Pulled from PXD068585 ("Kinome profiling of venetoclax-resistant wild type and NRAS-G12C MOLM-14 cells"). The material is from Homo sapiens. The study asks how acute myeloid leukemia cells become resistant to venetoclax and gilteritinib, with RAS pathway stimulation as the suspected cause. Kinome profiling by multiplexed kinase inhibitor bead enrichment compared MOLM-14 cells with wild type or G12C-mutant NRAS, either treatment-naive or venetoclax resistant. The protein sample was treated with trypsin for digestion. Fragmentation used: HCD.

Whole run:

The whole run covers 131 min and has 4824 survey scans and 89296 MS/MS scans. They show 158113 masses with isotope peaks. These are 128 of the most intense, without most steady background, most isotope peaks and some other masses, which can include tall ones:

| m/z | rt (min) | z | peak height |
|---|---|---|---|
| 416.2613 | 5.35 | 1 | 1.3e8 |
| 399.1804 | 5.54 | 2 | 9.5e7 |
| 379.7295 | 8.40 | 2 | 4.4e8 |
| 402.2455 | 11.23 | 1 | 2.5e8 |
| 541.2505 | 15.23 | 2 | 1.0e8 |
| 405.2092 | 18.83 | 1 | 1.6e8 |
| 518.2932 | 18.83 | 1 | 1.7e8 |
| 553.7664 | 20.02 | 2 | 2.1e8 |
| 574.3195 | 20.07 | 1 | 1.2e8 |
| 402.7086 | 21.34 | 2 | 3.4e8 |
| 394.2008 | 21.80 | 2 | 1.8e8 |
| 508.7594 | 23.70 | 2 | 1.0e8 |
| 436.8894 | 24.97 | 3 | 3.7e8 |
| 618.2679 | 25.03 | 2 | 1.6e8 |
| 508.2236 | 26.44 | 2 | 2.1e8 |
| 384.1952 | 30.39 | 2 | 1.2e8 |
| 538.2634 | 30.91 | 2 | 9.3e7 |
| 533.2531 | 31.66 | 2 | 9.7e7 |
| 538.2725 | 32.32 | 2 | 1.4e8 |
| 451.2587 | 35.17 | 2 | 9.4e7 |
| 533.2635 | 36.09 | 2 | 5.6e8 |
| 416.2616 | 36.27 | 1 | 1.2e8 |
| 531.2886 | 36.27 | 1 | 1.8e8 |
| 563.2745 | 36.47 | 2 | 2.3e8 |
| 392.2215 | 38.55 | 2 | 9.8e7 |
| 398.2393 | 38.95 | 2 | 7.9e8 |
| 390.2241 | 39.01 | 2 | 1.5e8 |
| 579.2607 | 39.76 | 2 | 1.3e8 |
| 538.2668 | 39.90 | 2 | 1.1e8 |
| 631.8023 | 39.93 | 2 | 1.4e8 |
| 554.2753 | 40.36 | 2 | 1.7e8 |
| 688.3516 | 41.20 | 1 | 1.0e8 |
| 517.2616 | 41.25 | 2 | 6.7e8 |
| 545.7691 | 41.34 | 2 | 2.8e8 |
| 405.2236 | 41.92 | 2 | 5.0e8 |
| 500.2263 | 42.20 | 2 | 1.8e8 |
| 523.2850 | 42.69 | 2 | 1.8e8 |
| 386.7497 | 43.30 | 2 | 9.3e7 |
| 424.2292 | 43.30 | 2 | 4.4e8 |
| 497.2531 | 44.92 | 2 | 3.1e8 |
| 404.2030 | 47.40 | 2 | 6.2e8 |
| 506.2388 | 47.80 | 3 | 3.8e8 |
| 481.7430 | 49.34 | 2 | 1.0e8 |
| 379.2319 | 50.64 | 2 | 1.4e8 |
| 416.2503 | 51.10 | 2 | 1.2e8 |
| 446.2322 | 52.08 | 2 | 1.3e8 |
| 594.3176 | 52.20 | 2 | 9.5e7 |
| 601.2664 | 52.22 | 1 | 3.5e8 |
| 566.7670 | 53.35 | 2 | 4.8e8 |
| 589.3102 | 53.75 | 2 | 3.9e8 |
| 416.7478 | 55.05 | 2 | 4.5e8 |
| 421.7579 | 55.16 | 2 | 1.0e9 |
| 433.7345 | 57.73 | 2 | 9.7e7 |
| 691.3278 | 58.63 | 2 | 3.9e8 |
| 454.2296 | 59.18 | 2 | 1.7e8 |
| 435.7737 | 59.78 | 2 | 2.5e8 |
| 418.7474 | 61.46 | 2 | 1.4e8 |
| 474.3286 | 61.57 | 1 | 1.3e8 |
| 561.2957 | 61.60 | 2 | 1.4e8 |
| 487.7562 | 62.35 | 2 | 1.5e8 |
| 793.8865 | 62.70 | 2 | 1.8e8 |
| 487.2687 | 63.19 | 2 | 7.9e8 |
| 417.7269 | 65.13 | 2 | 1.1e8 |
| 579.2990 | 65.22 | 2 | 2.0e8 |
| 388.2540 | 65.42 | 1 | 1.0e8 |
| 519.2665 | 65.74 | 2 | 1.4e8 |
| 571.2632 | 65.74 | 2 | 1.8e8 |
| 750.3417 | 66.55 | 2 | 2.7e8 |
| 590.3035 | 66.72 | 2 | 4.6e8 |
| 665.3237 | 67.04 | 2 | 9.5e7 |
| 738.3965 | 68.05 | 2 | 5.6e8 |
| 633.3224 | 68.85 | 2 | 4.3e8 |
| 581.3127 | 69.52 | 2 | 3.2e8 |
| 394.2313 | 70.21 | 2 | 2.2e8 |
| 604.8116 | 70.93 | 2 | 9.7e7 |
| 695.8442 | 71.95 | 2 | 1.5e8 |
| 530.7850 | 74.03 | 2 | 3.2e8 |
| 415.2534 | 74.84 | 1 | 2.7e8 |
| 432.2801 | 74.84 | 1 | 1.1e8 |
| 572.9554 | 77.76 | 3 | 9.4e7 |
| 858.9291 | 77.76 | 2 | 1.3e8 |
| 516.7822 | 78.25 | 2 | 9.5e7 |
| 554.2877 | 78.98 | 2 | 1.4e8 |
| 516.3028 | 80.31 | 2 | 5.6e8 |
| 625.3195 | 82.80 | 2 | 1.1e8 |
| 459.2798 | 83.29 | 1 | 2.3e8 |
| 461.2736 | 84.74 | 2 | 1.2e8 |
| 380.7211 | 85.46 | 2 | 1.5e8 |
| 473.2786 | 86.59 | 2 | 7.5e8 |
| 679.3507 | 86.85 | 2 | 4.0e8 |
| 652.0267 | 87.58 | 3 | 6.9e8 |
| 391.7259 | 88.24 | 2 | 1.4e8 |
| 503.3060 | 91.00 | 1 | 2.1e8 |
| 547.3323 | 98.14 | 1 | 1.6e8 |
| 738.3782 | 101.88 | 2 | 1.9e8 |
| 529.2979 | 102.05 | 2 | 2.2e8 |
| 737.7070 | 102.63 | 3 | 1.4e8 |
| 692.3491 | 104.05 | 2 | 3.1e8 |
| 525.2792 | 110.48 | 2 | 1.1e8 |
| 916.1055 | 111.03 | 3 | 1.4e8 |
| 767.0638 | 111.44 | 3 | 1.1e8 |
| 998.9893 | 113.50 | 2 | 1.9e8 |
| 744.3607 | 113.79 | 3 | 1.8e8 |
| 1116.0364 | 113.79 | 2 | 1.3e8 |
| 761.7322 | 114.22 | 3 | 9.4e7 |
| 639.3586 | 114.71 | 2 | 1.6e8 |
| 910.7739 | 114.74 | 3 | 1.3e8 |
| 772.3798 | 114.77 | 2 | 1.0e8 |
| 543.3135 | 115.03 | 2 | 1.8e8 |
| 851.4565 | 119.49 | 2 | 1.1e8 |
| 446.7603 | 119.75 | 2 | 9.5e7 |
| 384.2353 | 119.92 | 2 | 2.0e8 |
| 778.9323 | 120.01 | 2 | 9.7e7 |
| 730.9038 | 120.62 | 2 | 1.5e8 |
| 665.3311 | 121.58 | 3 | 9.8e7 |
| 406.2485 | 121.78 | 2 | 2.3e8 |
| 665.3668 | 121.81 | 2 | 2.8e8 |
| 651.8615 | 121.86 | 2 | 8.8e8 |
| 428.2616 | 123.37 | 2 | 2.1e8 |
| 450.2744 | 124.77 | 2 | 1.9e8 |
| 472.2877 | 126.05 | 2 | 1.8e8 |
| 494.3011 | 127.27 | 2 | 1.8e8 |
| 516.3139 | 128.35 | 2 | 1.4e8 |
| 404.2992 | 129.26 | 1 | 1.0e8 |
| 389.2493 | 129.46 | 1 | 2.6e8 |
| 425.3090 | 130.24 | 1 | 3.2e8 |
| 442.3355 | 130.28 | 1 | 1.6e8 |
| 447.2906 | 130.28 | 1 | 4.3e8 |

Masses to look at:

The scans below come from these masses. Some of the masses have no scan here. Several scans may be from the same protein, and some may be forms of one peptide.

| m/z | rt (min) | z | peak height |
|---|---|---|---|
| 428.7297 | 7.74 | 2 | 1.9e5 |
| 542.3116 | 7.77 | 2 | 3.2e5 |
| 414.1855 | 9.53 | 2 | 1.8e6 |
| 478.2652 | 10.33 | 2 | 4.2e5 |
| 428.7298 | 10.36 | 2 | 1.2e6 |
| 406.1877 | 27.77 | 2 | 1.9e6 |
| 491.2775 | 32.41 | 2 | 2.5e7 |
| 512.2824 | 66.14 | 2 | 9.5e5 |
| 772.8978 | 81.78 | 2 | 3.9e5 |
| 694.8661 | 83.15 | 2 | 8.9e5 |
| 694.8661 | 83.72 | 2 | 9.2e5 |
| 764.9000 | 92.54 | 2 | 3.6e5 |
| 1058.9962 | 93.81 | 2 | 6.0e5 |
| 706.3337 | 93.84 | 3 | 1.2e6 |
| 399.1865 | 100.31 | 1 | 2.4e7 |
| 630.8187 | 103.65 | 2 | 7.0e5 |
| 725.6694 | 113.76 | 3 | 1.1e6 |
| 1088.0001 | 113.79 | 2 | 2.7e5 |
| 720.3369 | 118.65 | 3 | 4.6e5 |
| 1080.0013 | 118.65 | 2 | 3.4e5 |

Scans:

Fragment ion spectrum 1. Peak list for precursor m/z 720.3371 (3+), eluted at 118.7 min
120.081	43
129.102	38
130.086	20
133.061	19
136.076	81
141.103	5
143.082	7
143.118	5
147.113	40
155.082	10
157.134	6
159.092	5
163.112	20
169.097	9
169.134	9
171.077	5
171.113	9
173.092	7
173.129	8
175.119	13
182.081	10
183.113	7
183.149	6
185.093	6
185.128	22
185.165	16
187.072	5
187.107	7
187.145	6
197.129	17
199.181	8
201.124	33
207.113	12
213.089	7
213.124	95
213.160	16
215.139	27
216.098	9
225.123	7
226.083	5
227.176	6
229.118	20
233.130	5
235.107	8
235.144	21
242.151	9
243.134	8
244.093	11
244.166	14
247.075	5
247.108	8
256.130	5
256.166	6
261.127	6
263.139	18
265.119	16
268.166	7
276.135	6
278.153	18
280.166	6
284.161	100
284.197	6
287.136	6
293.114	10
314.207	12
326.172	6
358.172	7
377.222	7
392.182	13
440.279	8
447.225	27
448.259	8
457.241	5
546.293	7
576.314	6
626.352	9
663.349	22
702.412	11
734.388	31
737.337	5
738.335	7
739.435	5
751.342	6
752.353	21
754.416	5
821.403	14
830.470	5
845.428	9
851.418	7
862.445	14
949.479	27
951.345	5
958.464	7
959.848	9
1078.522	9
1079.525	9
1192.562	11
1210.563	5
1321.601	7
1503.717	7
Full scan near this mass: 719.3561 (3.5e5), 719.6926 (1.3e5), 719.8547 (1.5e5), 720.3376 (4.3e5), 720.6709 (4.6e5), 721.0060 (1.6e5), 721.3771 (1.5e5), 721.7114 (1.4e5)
Annotation: 147.113 [y1 +K] | 278.153 [y2 +M] | 377.222 [y3 +V] | 448.259 [y4 +A] | 576.314 [y5 +Q] | 663.349 [y6 +S] | 734.388 [y7 +A] | 862.445 [y8 +Q] | 949.479 [y9 +S] | 1078.522 [y10 +E] | 1192.562 [y11 +N] | 1321.601 [y12 +E] | 213.124 [b2 +[Acetyl]-GL] | 284.161 [b3 +A] | 447.225 [b4 +Y] | 546.293 [b5 +V] | 129.102 [y1-H2O] | 130.086 [y1-NH3] | 261.127 [y2-NH3] | 185.128 [a2] | 256.166 [a3] | 143.118 [internal-AV-CO] | 171.113 [internal-AV] | 201.124 [internal-VE-CO] | 207.113 [internal-AY-CO] | 216.098 [internal-SQ] | 226.083 [internal-EN-H2O] | 229.118 [internal-VE] | 235.107 [internal-AY] | 235.144 [internal-YV-CO] | 244.093 [internal-EN] | 263.139 [internal-YV] | 265.119 [internal-EY-CO] | 287.136 [internal-SQA] | 293.114 [internal-EY] | 358.172 [internal-ASQA] | 392.182 [internal-YVE] | 136.076 [imm. Y] | 1079.525 [y10+i]
Candidate: [Acetyl]-GLAYVEYENESQASQAVMK
Estimated confidence: fairly confident, 90%

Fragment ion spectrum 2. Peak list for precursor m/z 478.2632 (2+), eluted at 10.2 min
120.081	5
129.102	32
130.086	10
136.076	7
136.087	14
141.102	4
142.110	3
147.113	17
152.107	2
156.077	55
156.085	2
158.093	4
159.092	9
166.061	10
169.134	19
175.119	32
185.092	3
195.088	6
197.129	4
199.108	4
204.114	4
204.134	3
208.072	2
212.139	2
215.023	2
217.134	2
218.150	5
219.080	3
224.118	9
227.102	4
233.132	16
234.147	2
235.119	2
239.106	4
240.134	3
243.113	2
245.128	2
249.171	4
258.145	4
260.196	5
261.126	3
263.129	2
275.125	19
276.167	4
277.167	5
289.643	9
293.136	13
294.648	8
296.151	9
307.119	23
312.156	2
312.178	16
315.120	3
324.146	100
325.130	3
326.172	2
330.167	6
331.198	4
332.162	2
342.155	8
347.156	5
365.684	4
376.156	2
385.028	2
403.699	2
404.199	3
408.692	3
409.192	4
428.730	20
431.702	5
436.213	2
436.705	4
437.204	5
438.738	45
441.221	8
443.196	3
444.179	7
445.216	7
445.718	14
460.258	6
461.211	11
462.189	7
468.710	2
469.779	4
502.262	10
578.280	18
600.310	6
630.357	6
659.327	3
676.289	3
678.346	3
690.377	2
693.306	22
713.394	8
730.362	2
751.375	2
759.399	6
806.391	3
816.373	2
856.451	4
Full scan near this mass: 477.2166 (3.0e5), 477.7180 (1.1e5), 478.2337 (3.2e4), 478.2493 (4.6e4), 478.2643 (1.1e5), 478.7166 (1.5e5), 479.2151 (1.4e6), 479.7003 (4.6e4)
Annotation: 175.119 [y1 +R] | 276.167 [y2 +T] | 502.262 [y4 +PE] | 630.357 [y5 +K] | 759.399 [y6 +E] | 856.451 [y7 +P] | 428.730 [y7²⁺] | 197.129 [b2 +VP] | 326.172 [b3 +E] | 158.093 [y1-NH3] | 169.134 [a2]
Candidate: VPEKPETR
Estimated confidence: fairly confident, 90%

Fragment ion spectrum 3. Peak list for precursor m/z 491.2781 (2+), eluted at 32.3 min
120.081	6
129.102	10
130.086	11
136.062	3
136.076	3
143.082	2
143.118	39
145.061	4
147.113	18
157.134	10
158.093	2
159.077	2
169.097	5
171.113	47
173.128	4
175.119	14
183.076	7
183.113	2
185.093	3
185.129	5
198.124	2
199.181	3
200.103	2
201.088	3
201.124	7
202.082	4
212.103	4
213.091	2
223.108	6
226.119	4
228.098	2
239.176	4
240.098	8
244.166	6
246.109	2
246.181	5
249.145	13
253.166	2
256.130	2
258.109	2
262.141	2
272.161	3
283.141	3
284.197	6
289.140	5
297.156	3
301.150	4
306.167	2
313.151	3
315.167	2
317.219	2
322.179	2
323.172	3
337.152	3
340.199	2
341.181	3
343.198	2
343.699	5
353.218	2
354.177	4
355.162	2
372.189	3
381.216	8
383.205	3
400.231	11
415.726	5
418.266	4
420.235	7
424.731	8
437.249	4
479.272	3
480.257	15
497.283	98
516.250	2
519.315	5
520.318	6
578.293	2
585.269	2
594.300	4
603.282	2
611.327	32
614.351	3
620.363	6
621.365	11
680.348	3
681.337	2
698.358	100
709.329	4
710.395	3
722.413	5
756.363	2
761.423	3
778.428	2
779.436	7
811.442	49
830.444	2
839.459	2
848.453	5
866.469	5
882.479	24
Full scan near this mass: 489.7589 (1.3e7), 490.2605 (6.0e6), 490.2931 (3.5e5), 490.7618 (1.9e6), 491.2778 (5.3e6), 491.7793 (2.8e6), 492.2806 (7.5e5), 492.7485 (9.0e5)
Annotation: 175.119 [y1 +R] | 400.231 [y3 +PQ] | 497.283 [y4 +P] | 249.145 [y4²⁺] | 611.327 [y5 +N] | 306.167 [y5²⁺] | 698.358 [y6 +S] | 811.442 [y7 +I] | 882.479 [y8 +A] | 171.113 [b2 +VA] | 284.197 [b3 +I] | 158.093 [y1-NH3] | 383.205 [y3-NH3] | 479.272 [y4-H2O] | 480.257 [y4-NH3] | 594.300 [y5-NH3] | 680.348 [y6-H2O] | 681.337 [y6-NH3] | 353.218 [b4-H2O] | 143.118 [a2] | 157.134 [internal-AI-CO] | 173.128 [internal-IS-CO] | 183.113 [internal-IS-H2O] | 185.129 [internal-AI] | 198.124 [internal-PQ-CO] | 201.124 [internal-IS] | 202.082 [internal-SN] | 212.103 [internal-NP] | 226.119 [internal-PQ] | 272.161 [internal-AIS] | 297.156 [internal-ISN-H2O] | 315.167 [internal-ISN] | 323.172 [internal-PPQ]
Candidate: VAISNPPQR
Estimated confidence: confident, 99%

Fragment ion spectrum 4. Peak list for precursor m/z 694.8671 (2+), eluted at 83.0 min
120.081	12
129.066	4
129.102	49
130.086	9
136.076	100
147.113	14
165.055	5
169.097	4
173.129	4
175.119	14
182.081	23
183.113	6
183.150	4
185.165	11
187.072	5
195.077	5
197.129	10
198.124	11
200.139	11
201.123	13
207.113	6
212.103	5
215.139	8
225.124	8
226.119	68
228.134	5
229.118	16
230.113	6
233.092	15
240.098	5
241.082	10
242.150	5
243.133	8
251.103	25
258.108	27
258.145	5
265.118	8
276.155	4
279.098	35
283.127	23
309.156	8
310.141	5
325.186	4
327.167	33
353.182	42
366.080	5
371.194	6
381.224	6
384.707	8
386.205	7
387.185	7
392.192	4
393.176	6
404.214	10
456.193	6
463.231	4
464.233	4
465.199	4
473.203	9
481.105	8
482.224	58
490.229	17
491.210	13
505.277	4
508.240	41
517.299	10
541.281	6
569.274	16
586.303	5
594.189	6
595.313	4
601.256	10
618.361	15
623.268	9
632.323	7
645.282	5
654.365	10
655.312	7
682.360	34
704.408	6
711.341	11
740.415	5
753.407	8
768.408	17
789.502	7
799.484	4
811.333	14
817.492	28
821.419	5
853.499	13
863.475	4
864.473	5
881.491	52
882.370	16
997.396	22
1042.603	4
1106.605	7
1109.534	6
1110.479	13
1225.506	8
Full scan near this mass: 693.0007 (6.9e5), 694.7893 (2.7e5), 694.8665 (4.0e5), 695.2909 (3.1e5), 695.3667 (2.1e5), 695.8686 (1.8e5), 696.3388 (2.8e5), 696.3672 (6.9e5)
Annotation: 182.081 [y1 +Y] | 283.127 [y2 +T] | 508.240 [y4 +PQ] | 200.139 [b2 +KA] | 768.408 [b8] | 384.707 [b8²⁺] | 881.491 [b9 +L] | 1106.605 [b11 +PQ] | 265.118 [y2-H2O] | 393.176 [y3-H2O] | 490.229 [y4-H2O] | 491.210 [y4-NH3] | 183.113 [b2-NH3] | 704.408 [b8-CH4SO] | 817.492 [b9-CH4SO] | 863.475 [b9-H2O] | 864.473 [b9-NH3] | 1042.603 [b11-CH4SO] | 740.415 [a8] | 853.499 [a9] | 212.103 [internal-PGG] | 226.119 [internal-APG] | 309.156 [internal-PGGP] | 327.167 [internal-PQT] | 456.193 [internal-PGGPM[Oxidation]] | 569.274 [internal-PGGPM[Oxidation]L] | 136.076 [imm. Y]
Candidate: KAPGGPM[Oxidation]LLPQTY
Estimated confidence: fairly confident, 90%
Not ruled out: KAP[Oxidation]GGPMLLPQTY [doubtful, 10%]

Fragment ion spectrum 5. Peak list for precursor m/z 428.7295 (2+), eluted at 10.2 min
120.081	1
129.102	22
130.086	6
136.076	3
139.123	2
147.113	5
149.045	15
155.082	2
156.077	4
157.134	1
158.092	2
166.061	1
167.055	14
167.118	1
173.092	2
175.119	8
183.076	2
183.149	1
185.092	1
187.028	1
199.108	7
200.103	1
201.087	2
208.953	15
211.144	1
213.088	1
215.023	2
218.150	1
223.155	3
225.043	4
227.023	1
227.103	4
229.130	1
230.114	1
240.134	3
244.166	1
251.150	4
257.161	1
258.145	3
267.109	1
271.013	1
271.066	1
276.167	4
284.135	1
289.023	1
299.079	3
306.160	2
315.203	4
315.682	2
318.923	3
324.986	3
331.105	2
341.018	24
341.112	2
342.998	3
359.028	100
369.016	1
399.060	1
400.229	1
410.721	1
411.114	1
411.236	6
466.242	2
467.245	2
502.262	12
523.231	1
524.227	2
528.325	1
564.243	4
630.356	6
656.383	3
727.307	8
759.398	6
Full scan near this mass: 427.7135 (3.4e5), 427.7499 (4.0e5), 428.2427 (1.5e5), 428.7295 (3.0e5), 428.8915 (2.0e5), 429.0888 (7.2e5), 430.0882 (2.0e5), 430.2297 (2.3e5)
Against scan 2, this peptide measures about 99.07 Da lighter. The two peak together, so the shorter may have broken off the longer in the ion source. The peaks in common include scan 2's y1, y2, y4, y5 and y6. Moved by the same mass: that scan's b3 to 227.103 (b2 here).
Annotation: 175.119 [y1 +R] | 276.167 [y2 +T] | 502.262 [y4 +PE] | 630.356 [y5 +K] | 315.682 [y5²⁺] | 759.398 [y6 +E] | 227.103 [b2 +PE] | 158.092 [y1-NH3] | 199.108 [a2]
Candidate: PEKPETR
Estimated confidence: leaning, 70%
Not ruled out: anything else [doubtful, 30%]

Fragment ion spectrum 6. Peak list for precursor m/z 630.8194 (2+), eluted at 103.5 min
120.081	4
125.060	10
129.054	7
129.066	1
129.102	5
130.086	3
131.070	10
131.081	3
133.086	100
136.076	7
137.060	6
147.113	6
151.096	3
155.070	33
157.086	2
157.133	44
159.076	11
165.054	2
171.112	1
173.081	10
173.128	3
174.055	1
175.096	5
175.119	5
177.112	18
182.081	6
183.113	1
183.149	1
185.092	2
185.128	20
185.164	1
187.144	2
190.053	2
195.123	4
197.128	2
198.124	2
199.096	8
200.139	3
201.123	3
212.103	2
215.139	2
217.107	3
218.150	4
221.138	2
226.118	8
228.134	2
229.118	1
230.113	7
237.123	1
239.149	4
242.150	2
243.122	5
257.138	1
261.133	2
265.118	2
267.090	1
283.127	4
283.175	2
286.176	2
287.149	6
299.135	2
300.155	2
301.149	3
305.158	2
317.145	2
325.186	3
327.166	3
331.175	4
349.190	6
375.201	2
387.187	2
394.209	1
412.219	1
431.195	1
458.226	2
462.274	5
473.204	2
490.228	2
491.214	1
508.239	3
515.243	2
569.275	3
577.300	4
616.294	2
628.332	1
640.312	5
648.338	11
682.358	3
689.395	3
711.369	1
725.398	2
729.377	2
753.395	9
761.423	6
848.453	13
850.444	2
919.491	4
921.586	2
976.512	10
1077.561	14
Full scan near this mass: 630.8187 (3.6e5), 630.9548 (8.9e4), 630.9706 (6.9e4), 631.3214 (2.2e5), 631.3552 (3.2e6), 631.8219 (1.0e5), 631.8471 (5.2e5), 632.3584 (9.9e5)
Annotation: 182.081 [y1 +Y] | 283.127 [y2 +T] | 508.239 [y4 +PQ] | 226.118 [b3 +APG] | 640.312 [b7] | 753.395 [b8 +L] | 850.444 [b9 +P] | 265.118 [y2-H2O] | 490.228 [y4-H2O] | 491.214 [y4-NH3] | 689.395 [b8-CH4SO] | 198.124 [a3] | 725.398 [a8] | 136.076 [imm. Y]
Candidate: APGGPM[Oxidation]LLPQTY
Estimated confidence: tentative, 45%
Not ruled out: AP[Oxidation]GGPMLLPQTY [doubtful, 30%]; anything else [doubtful, 25%]

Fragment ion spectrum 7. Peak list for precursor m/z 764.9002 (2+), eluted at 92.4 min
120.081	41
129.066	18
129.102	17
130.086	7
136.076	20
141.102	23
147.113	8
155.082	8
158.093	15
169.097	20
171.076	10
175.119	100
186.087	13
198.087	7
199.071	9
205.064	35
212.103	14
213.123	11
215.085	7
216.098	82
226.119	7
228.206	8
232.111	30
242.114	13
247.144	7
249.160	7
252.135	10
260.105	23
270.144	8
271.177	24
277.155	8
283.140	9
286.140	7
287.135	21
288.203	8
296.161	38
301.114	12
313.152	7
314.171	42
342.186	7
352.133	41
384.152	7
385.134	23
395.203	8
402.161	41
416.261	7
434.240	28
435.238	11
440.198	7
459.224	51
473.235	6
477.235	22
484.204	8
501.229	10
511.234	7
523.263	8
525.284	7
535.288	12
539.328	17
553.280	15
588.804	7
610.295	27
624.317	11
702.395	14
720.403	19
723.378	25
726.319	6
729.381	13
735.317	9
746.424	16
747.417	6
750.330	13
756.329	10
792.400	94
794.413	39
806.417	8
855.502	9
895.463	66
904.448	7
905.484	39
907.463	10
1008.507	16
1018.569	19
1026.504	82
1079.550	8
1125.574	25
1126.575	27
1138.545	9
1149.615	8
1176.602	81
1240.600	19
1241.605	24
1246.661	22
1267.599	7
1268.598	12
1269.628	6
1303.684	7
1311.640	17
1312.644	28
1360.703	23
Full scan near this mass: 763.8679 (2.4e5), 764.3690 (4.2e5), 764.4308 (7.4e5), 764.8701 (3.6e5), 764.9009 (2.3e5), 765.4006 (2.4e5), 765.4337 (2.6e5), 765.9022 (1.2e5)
Annotation: 175.119 [y1 +R] | 792.400 [y7] | 905.484 [y8 +L] | 1018.569 [y9 +L] | 1149.615 [y10 +M] | 1246.661 [y11 +P] | 1303.684 [y12 +G] | 1360.703 [y13 +G] | 729.381 [y14²⁺ +P] | 169.097 [b2 +AP] | 226.119 [b3 +G] | 283.140 [b4 +G] | 511.234 [b6 +PM] | 624.317 [b7 +L] | 158.093 [y1-NH3] | 141.102 [a2] | 212.103 [internal-PGG] | 342.186 [internal-PML] | 440.198 [internal-PGGPM] | 553.280 [internal-PGGPML] | 136.076 [imm. Y]
Candidate: APGGPMLLPQTYGAR
Estimated confidence: confident, 99%

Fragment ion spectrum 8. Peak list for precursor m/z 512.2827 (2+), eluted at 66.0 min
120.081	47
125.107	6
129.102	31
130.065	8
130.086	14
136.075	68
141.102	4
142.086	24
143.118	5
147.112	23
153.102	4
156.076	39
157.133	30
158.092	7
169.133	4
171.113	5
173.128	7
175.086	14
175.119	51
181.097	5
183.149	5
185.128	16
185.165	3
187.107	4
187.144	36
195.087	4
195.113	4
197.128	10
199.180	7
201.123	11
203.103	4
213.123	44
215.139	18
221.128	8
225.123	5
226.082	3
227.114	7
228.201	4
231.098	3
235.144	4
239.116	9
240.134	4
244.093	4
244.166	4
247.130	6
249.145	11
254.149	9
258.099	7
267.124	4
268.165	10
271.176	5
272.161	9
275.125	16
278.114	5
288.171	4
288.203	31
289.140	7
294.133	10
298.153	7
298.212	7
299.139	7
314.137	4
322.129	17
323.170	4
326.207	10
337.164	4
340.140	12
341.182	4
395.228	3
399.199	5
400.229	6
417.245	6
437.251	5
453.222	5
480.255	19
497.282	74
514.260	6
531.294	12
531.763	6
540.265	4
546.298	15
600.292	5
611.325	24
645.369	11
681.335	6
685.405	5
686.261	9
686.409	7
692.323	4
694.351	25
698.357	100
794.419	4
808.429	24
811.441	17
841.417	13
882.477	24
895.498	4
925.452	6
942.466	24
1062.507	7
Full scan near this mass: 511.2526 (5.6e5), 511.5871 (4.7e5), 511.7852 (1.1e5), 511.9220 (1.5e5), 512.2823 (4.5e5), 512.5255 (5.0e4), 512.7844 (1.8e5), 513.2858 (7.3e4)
Relative to scan 3, this peptide measures about 42.01 Da heavier. Shared peaks include scan 3's y1, y3, y4, y4²⁺, y5, y6, y7 and y8. Moved by the same mass: that scan's b2 to 213.123, b3 to 326.207.
Annotation: 175.119 [y1 +R] | 400.229 [y3 +PQ] | 497.282 [y4 +P] | 249.145 [y4²⁺] | 611.325 [y5 +N] | 698.357 [y6 +S] | 811.441 [y7 +I] | 882.477 [y8 +A] | 142.086 [b1 +[Acetyl]-V] | 213.123 [b2 +A] | 326.207 [b3 +I] | 158.092 [y1-NH3] | 480.255 [y4-NH3] | 681.335 [y6-NH3] | 794.419 [y7-NH3] | 195.113 [b2-H2O] | 395.228 [b4-H2O] | 185.128 [a2] | 298.212 [a3] | 254.149 [internal-AIS-H2O] | 272.161 [internal-AIS] | 323.170 [internal-PPQ]
Candidate: [Acetyl]-VAISNPPQR
Estimated confidence: fairly confident, 85%
Not ruled out: anything else [doubtful, 15%]

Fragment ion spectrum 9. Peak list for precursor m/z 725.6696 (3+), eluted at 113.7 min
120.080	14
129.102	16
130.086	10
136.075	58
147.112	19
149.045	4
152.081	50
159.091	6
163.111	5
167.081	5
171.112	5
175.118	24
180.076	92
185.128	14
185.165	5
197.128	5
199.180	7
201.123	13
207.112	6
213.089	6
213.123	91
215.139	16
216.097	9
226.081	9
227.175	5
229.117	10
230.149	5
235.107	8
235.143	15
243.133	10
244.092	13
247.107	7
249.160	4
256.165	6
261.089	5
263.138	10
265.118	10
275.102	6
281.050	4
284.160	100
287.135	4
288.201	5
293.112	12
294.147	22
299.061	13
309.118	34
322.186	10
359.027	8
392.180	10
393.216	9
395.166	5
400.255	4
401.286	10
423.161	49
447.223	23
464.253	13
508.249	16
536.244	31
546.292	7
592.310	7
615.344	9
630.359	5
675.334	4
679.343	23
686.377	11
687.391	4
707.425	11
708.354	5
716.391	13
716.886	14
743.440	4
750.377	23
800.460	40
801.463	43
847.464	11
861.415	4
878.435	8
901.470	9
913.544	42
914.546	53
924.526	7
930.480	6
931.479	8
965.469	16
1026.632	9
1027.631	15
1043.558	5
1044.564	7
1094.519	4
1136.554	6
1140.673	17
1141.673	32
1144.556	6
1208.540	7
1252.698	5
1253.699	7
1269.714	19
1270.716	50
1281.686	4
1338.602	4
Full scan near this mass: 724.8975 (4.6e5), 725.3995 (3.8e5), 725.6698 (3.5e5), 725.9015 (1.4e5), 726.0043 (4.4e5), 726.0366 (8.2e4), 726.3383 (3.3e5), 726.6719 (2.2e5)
Relative to scan 1, the neutral mass is about 16.00 Da heavier. Shared peaks include that scan's b2, b3, b4, b5 and y1. Shifted by that mass: scan 1's y2 to 294.147, y3 to 393.216, y4 to 464.253, y5 to 592.310, y6 to 679.343.
Annotation: 147.112 [y1 +K] | 294.147 [y2 +M[Oxidation]] | 393.216 [y3 +V] | 464.253 [y4 +A] | 592.310 [y5 +Q] | 679.343 [y6 +S] | 750.377 [y7 +A] | 878.435 [y8 +Q] | 965.469 [y9 +S] | 1094.519 [y10 +E] | 213.123 [b2 +[Acetyl]-GL] | 284.160 [b3 +A] | 447.223 [b4 +Y] | 546.292 [b5 +V] | 675.334 [b6 +E] | 129.102 [y1-H2O] | 130.086 [y1-NH3] | 230.149 [y2-CH4SO] | 400.255 [y4-CH4SO] | 615.344 [y6-CH4SO] | 686.377 [y7-CH4SO] | 861.415 [y8-NH3] | 901.470 [y9-CH4SO] | 1144.556 [y11-CH4SO] | 185.128 [a2] | 256.165 [a3] | 287.135 [internal-SQA] | 392.180 [internal-YVE] | 136.075 [imm. Y]
Candidate: [Acetyl]-GLAYVEYENESQASQAVM[Oxidation]K
Estimated confidence: fairly confident, 90%

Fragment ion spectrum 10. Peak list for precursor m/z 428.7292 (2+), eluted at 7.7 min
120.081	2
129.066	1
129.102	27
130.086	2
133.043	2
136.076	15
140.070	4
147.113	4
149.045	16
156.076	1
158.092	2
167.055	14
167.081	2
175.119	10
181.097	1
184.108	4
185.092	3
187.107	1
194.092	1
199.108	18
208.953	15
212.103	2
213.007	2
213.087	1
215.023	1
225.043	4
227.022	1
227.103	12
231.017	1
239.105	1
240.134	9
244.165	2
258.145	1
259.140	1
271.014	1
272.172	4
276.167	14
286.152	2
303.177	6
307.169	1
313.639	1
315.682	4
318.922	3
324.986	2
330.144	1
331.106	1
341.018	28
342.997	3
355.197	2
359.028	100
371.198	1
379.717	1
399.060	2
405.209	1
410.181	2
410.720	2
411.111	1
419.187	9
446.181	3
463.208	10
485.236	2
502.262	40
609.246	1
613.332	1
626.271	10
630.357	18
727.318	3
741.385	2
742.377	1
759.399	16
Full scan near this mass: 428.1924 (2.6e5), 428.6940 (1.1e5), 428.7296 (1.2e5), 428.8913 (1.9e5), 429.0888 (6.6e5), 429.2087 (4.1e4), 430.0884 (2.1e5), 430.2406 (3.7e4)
Compared with scan 2, the neutral mass is about 99.07 Da lighter. Recurring here: that scan's y1, y2, y4, y5 and y6. Shifted by that mass: scan 2's b3 to 227.103 (b2 here).
Annotation: 175.119 [y1 +R] | 276.167 [y2 +T] | 405.209 [y3 +E] | 502.262 [y4 +P] | 630.357 [y5 +K] | 315.682 [y5²⁺] | 759.399 [y6 +E] | 227.103 [b2 +PE] | 355.197 [b3 +K] | 158.092 [y1-NH3] | 259.140 [y2-NH3] | 485.236 [y4-NH3] | 613.332 [y5-NH3] | 307.169 [y5-NH3²⁺] | 741.385 [y6-H2O] | 742.377 [y6-NH3] | 371.198 [y6-H2O²⁺] | 199.108 [a2]
Candidate: PEKPETR
Estimated confidence: confident, 99%

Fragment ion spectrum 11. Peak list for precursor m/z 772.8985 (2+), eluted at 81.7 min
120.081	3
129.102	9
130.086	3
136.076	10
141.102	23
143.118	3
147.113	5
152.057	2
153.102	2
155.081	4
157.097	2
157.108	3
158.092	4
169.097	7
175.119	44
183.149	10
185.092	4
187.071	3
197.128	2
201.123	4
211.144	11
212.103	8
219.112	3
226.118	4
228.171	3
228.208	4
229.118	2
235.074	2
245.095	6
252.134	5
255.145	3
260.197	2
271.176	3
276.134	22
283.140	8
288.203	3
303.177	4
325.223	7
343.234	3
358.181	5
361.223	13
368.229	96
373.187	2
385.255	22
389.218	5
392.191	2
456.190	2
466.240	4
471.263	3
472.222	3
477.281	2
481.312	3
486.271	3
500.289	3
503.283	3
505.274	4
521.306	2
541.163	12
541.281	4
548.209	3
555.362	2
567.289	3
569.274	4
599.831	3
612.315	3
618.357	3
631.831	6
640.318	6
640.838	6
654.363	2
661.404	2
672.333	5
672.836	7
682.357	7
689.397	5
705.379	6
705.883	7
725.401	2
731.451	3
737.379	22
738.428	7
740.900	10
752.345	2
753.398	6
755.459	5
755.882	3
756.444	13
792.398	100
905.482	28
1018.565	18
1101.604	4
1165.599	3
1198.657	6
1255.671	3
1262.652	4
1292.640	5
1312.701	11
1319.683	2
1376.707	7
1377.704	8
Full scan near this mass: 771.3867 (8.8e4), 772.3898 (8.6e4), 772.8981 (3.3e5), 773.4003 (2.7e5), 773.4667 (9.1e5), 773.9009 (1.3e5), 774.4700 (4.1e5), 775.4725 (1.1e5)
Relative to scan 7, this peptide measures about 16.00 Da heavier. Recurring here: scan 7's b2, b3, b4, y1, y7, y8 and y9. Moved by the same mass: scan 7's b7 to 640.318, y10 to 1165.599, y11 to 1262.652, y12 to 1319.683, y13 to 1376.707.
Annotation: 175.119 [y1 +R] | 303.177 [y3 +GA] | 466.240 [y4 +Y] | 567.289 [y5 +T] | 792.398 [y7 +PQ] | 905.482 [y8 +L] | 1018.565 [y9 +L] | 1165.599 [y10 +M[Oxidation]] | 1262.652 [y11 +P] | 631.831 [y11²⁺] | 1319.683 [y12 +G] | 1376.707 [y13 +G] | 737.379 [y14²⁺ +P] | 169.097 [b2 +AP] | 226.118 [b3 +G] | 283.140 [b4 +G] | 640.318 [b7 +PM[Oxidation]L] | 753.398 [b8 +L] | 157.108 [y1-H2O] | 158.092 [y1-NH3] | 1101.604 [y10-CH4SO] | 1198.657 [y11-CH4SO] | 599.831 [y11-CH4SO²⁺] | 1255.671 [y12-CH4SO] | 1312.701 [y13-CH4SO] | 705.379 [y14-CH4SO²⁺] | 689.397 [b8-CH4SO] | 141.102 [a2] | 255.145 [a4] | 612.315 [a7] | 725.401 [a8] | 740.900 [precursor-CH4SO²⁺] | 212.103 [internal-PGG] | 358.181 [internal-PM[Oxidation]L] | 456.190 [internal-PGGPM[Oxidation]] | 471.263 [internal-PM[Oxidation]LL] | 569.274 [internal-PGGPM[Oxidation]L] | 136.076 [imm. Y] | 705.883 [y14-CH4SO²⁺+i] | 1377.704 [y13+i]
Candidate: APGGPM[Oxidation]LLPQTYGAR
Estimated confidence: confident, 99%

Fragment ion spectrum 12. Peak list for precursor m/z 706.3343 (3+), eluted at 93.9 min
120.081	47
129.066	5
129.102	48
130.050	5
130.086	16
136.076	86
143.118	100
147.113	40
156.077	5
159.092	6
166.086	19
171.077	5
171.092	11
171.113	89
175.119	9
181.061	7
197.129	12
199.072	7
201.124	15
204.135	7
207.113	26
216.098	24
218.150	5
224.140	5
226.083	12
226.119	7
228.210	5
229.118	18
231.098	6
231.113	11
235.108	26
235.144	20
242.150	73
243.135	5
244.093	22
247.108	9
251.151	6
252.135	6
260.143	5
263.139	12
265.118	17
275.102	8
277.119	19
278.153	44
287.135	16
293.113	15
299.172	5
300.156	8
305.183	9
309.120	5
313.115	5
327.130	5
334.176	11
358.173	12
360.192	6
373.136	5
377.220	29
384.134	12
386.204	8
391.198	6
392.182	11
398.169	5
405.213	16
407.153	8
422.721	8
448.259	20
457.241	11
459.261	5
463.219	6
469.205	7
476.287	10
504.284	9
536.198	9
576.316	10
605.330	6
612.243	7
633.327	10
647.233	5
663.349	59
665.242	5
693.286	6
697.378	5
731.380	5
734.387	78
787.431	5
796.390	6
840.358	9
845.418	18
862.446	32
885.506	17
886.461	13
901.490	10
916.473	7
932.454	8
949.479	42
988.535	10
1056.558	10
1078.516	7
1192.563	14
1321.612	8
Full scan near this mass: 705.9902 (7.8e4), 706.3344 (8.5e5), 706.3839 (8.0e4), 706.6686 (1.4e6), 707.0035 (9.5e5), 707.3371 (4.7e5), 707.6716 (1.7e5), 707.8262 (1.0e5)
Relative to scan 1, this peptide measures about 42.01 Da lighter. Recurring here: that scan's y5, y6, y7, y8, y9, y10, y11 and y12. Moved by the same mass: that scan's b2 to 171.113, b3 to 242.150, b4 to 405.213, b5 to 504.284.
Annotation: 147.113 [y1 +K] | 278.153 [y2 +M] | 377.220 [y3 +V] | 448.259 [y4 +A] | 576.316 [y5 +Q] | 663.349 [y6 +S] | 734.387 [y7 +A] | 862.446 [y8 +Q] | 949.479 [y9 +S] | 1078.516 [y10 +E] | 1192.563 [y11 +N] | 1321.612 [y12 +E] | 171.113 [b2 +GL] | 242.150 [b3 +A] | 405.213 [b4 +Y] | 504.284 [b5 +V] | 633.327 [b6 +E] | 796.390 [b7 +Y] | 129.102 [y1-H2O] | 130.086 [y1-NH3] | 260.143 [y2-H2O] | 360.192 [y3-NH3] | 845.418 [y8-NH3] | 422.721 [y8-H2O²⁺] | 932.454 [y9-NH3] | 224.140 [b3-H2O] | 143.118 [a2] | 476.287 [a5] | 605.330 [a6] | 201.124 [internal-VE-CO] | 207.113 [internal-AY-CO] | 216.098 [internal-SQ] | 226.083 [internal-EN-H2O] | 229.118 [internal-VE] | 235.108 [internal-AY] | 235.144 [internal-YV-CO] | 244.093 [internal-EN] | 263.139 [internal-YV] | 265.118 [internal-EY-CO] | 275.102 [internal-EY-H2O] | 287.135 [internal-SQA] | 293.113 [internal-EY] | 299.172 [internal-QAV] | 334.176 [internal-AYV] | 358.173 [internal-ASQA] | 373.136 [internal-ENE] | 386.204 [internal-SQAV] | 392.182 [internal-YVE] | 407.153 [internal-YEN] | 463.219 [internal-AYVE] | 536.198 [internal-EYEN] | 136.076 [imm. Y]
Candidate: GLAYVEYENESQASQAVMK
Estimated confidence: confident, 99%

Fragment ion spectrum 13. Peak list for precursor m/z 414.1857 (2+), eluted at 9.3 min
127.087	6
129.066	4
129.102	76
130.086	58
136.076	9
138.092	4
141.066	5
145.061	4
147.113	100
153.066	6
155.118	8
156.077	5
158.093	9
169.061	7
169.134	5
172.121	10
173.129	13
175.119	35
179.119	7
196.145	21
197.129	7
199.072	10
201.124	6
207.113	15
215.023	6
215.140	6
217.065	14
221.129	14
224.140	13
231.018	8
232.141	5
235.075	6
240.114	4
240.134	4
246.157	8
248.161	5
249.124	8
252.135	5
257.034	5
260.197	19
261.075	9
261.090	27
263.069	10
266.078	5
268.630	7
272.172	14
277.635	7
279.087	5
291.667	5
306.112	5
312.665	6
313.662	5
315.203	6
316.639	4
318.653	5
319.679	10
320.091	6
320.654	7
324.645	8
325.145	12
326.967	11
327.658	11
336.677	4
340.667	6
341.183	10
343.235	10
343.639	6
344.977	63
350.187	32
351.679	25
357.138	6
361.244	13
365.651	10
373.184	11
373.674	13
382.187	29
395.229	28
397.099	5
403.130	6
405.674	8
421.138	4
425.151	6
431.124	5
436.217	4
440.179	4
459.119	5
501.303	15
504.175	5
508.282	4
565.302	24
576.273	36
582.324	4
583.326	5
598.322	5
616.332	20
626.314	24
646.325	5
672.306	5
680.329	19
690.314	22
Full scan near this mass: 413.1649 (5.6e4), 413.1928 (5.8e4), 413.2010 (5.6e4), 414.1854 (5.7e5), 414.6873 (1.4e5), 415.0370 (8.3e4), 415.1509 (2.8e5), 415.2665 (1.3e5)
Annotation: 147.113 [y1 +K] | 260.197 [y2 +I] | 361.244 [y3 +T] | 508.282 [y4 +M[Oxidation]] | 565.302 [y5 +G] | 680.329 [y6 +D] | 340.667 [y6²⁺] | 263.069 [b2 +M[Oxidation]D] | 320.091 [b3 +G] | 129.102 [y1-H2O] | 130.086 [y1-NH3] | 343.235 [y3-H2O] | 501.303 [y5-CH4SO] | 616.332 [y6-CH4SO] | 199.072 [b2-CH4SO] | 403.130 [b4-CH4SO] | 504.175 [b5-CH4SO] | 235.075 [a2] | 382.187 [precursor-CH4SO²⁺] | 405.674 [precursor-NH3²⁺] | 306.112 [internal-GM[Oxidation]T] | 421.138 [internal-DGM[Oxidation]T]
Candidate: M[Oxidation]DGM[Oxidation]TIK
Estimated confidence: confident, 99%

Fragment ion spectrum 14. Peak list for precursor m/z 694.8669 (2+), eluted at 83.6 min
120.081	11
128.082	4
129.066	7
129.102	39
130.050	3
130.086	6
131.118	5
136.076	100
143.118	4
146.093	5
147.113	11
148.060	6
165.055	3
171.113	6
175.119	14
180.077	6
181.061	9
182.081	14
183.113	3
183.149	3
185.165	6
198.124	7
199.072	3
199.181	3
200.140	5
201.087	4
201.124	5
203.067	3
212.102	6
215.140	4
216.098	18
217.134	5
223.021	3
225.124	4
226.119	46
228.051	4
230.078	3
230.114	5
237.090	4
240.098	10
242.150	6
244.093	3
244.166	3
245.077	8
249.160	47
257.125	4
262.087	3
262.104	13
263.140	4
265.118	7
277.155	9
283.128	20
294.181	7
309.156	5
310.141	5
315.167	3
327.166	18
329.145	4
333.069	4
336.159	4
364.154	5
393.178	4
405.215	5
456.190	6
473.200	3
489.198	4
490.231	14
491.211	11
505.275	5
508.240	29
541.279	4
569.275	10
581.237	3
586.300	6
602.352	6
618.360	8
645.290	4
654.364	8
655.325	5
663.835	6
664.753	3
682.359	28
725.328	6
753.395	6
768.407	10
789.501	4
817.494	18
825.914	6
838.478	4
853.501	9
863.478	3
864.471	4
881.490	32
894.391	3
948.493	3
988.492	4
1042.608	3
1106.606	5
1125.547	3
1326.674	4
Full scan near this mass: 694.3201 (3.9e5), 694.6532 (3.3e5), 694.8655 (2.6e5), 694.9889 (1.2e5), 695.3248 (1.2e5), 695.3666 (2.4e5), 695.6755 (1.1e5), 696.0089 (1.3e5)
Same precursor as scan 4. Recurring here: scan 4's b2, b8, b9, b11, y1, y2 and y4.
Annotation: 182.081 [y1 +Y] | 283.128 [y2 +T] | 508.240 [y4 +PQ] | 200.140 [b2 +KA] | 655.325 [b7] | 768.407 [b8 +L] | 881.490 [b9 +L] | 1106.606 [b11 +PQ] | 265.118 [y2-H2O] | 393.178 [y3-H2O] | 490.231 [y4-H2O] | 491.211 [y4-NH3] | 183.113 [b2-NH3] | 817.494 [b9-CH4SO] | 863.478 [b9-H2O] | 864.471 [b9-NH3] | 1042.608 [b11-CH4SO] | 853.501 [a9] | 212.102 [internal-PGG] | 226.119 [internal-APG] | 309.156 [internal-PGGP] | 327.166 [internal-PQT] | 456.190 [internal-PGGPM[Oxidation]] | 569.275 [internal-PGGPM[Oxidation]L] | 136.076 [imm. Y]
Candidate: KAPGGPM[Oxidation]LLPQTY
Estimated confidence: fairly confident, 90%
Not ruled out: KAP[Oxidation]GGPMLLPQTY [doubtful, 5%]

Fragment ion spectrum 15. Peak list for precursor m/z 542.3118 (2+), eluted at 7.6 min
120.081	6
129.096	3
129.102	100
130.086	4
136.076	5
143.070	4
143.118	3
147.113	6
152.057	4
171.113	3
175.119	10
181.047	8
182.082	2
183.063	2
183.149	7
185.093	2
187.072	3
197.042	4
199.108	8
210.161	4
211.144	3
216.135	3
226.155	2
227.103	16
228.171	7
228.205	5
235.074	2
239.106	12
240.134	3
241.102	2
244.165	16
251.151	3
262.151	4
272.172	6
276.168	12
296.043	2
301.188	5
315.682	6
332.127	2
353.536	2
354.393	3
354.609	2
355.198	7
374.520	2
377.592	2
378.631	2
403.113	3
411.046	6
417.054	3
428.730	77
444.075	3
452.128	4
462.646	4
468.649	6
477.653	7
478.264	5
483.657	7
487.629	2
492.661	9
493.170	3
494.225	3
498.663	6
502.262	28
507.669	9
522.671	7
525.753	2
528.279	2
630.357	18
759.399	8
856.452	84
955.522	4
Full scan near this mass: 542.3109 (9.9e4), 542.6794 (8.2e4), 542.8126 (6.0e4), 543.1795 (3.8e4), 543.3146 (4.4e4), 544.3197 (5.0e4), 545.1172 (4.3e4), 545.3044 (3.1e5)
Compared with scan 2, this peptide measures about 128.10 Da heavier. Shared peaks include scan 2's y1, y2, y4, y5, y6, y7 and y7²⁺.
Annotation: 175.119 [y1 +R] | 276.168 [y2 +T] | 502.262 [y4 +PE] | 630.357 [y5 +K] | 315.682 [y5²⁺] | 759.399 [y6 +E] | 856.452 [y7 +P] | 428.730 [y7²⁺] | 955.522 [y8 +V] | 478.264 [y8²⁺] | 228.171 [b2 +KV] | 210.161 [b2-H2O] | 211.144 [b2-NH3] | 199.108 [internal-PE-CO] | 226.155 [internal-KP] | 227.103 [internal-PE] | 355.198 [internal-PEK]
Candidate: KVPEKPETR
Estimated confidence: confident, 99%

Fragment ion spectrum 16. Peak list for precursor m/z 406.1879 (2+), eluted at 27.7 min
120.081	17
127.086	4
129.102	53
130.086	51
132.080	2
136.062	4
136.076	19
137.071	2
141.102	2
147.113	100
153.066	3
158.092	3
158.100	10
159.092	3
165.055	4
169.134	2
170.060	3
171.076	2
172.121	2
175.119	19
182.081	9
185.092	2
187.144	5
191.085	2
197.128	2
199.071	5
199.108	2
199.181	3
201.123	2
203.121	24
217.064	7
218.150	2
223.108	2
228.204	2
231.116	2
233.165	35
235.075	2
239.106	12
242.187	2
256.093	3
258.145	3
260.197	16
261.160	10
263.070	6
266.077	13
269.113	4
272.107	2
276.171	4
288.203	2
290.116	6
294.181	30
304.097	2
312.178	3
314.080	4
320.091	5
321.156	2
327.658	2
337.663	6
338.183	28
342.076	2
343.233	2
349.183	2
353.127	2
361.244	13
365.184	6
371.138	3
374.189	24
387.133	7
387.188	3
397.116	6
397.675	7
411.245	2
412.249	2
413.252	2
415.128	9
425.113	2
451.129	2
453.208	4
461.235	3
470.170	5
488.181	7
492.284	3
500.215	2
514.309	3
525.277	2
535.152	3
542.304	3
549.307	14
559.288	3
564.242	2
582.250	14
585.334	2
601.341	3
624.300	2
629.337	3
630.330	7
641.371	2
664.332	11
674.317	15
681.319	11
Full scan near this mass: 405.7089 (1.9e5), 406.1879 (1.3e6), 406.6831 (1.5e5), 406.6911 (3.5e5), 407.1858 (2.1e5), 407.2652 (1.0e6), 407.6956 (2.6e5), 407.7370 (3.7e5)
Against scan 13, the neutral mass is about 16.00 Da lighter. Shared peaks include scan 13's b2, b3, y1, y2 and y3. Moved by the same mass: scan 13's y4 to 492.284, y5 to 549.307, y6 to 664.332.
Annotation: 147.113 [y1 +K] | 260.197 [y2 +I] | 361.244 [y3 +T] | 492.284 [y4 +M] | 549.307 [y5 +G] | 664.332 [y6 +D] | 263.070 [b2 +M[Oxidation]D] | 320.091 [b3 +G] | 451.129 [b4 +M] | 129.102 [y1-H2O] | 130.086 [y1-NH3] | 242.187 [y2-H2O] | 343.233 [y3-H2O] | 199.071 [b2-CH4SO] | 256.093 [b3-CH4SO] | 387.133 [b4-CH4SO] | 488.181 [b5-CH4SO] | 235.075 [a2] | 374.189 [precursor-CH4SO²⁺] | 397.675 [precursor-NH3²⁺] | 272.107 [internal-GMT-H2O] | 290.116 [internal-GMT] | 304.097 [internal-DGM]
Candidate: M[Oxidation]DGMTIK
Estimated confidence: confident, 99%

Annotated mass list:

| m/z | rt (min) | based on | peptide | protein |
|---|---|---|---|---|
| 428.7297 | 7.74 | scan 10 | PEKPETR | SART3 |
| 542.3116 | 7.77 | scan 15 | KVPEKPETR | SART3 |
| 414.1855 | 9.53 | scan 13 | M[Oxidation]DGM[Oxidation]TIK | SART3 |
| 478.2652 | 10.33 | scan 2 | VPEKPETR | SART3 |
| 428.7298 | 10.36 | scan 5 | PEKPETR (uncertain) | SART3, if the peptide is right |
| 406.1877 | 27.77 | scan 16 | M[Oxidation]DGMTIK | SART3 |
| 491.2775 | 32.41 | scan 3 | VAISNPPQR | SART3 |
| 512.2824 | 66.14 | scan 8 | [Acetyl]-VAISNPPQR | SART3 |
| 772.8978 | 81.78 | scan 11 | APGGPM[Oxidation]LLPQTYGAR | SART3 |
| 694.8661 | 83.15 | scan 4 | KAPGGPM[Oxidation]LLPQTY (site uncertain) | SART3 |
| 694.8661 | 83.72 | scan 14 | KAPGGPM[Oxidation]LLPQTY (site uncertain) | SART3 |
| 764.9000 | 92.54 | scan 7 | APGGPMLLPQTYGAR | SART3 |
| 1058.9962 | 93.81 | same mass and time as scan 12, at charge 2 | GLAYVEYENESQASQAVMK | SART3 |
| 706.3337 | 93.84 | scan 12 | GLAYVEYENESQASQAVMK | SART3 |
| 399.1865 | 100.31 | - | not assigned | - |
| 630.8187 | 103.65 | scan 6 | APGGPM[Oxidation]LLPQTY (only a guess) | SART3, if the peptide is right |
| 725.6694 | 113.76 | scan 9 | [Acetyl]-GLAYVEYENESQASQAVM[Oxidation]K | SART3 |
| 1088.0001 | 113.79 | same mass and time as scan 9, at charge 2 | [Acetyl]-GLAYVEYENESQASQAVM[Oxidation]K | SART3 |
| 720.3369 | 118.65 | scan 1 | [Acetyl]-GLAYVEYENESQASQAVMK | SART3 |
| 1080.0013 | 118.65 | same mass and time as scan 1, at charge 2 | [Acetyl]-GLAYVEYENESQASQAVMK | SART3 |

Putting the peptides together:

- Scans 1, 2, 3, 4, 7, 8, 9, 10, 11, 12, 13, 14, 15 and 16: 8 peptides of Spliceosome associated factor 3, U4/U6 recycling protein (SART3, Q15020). These scans cover residues 842-867 and 873-906 of its 963 residues. Scans 5 and 6 may belong here too.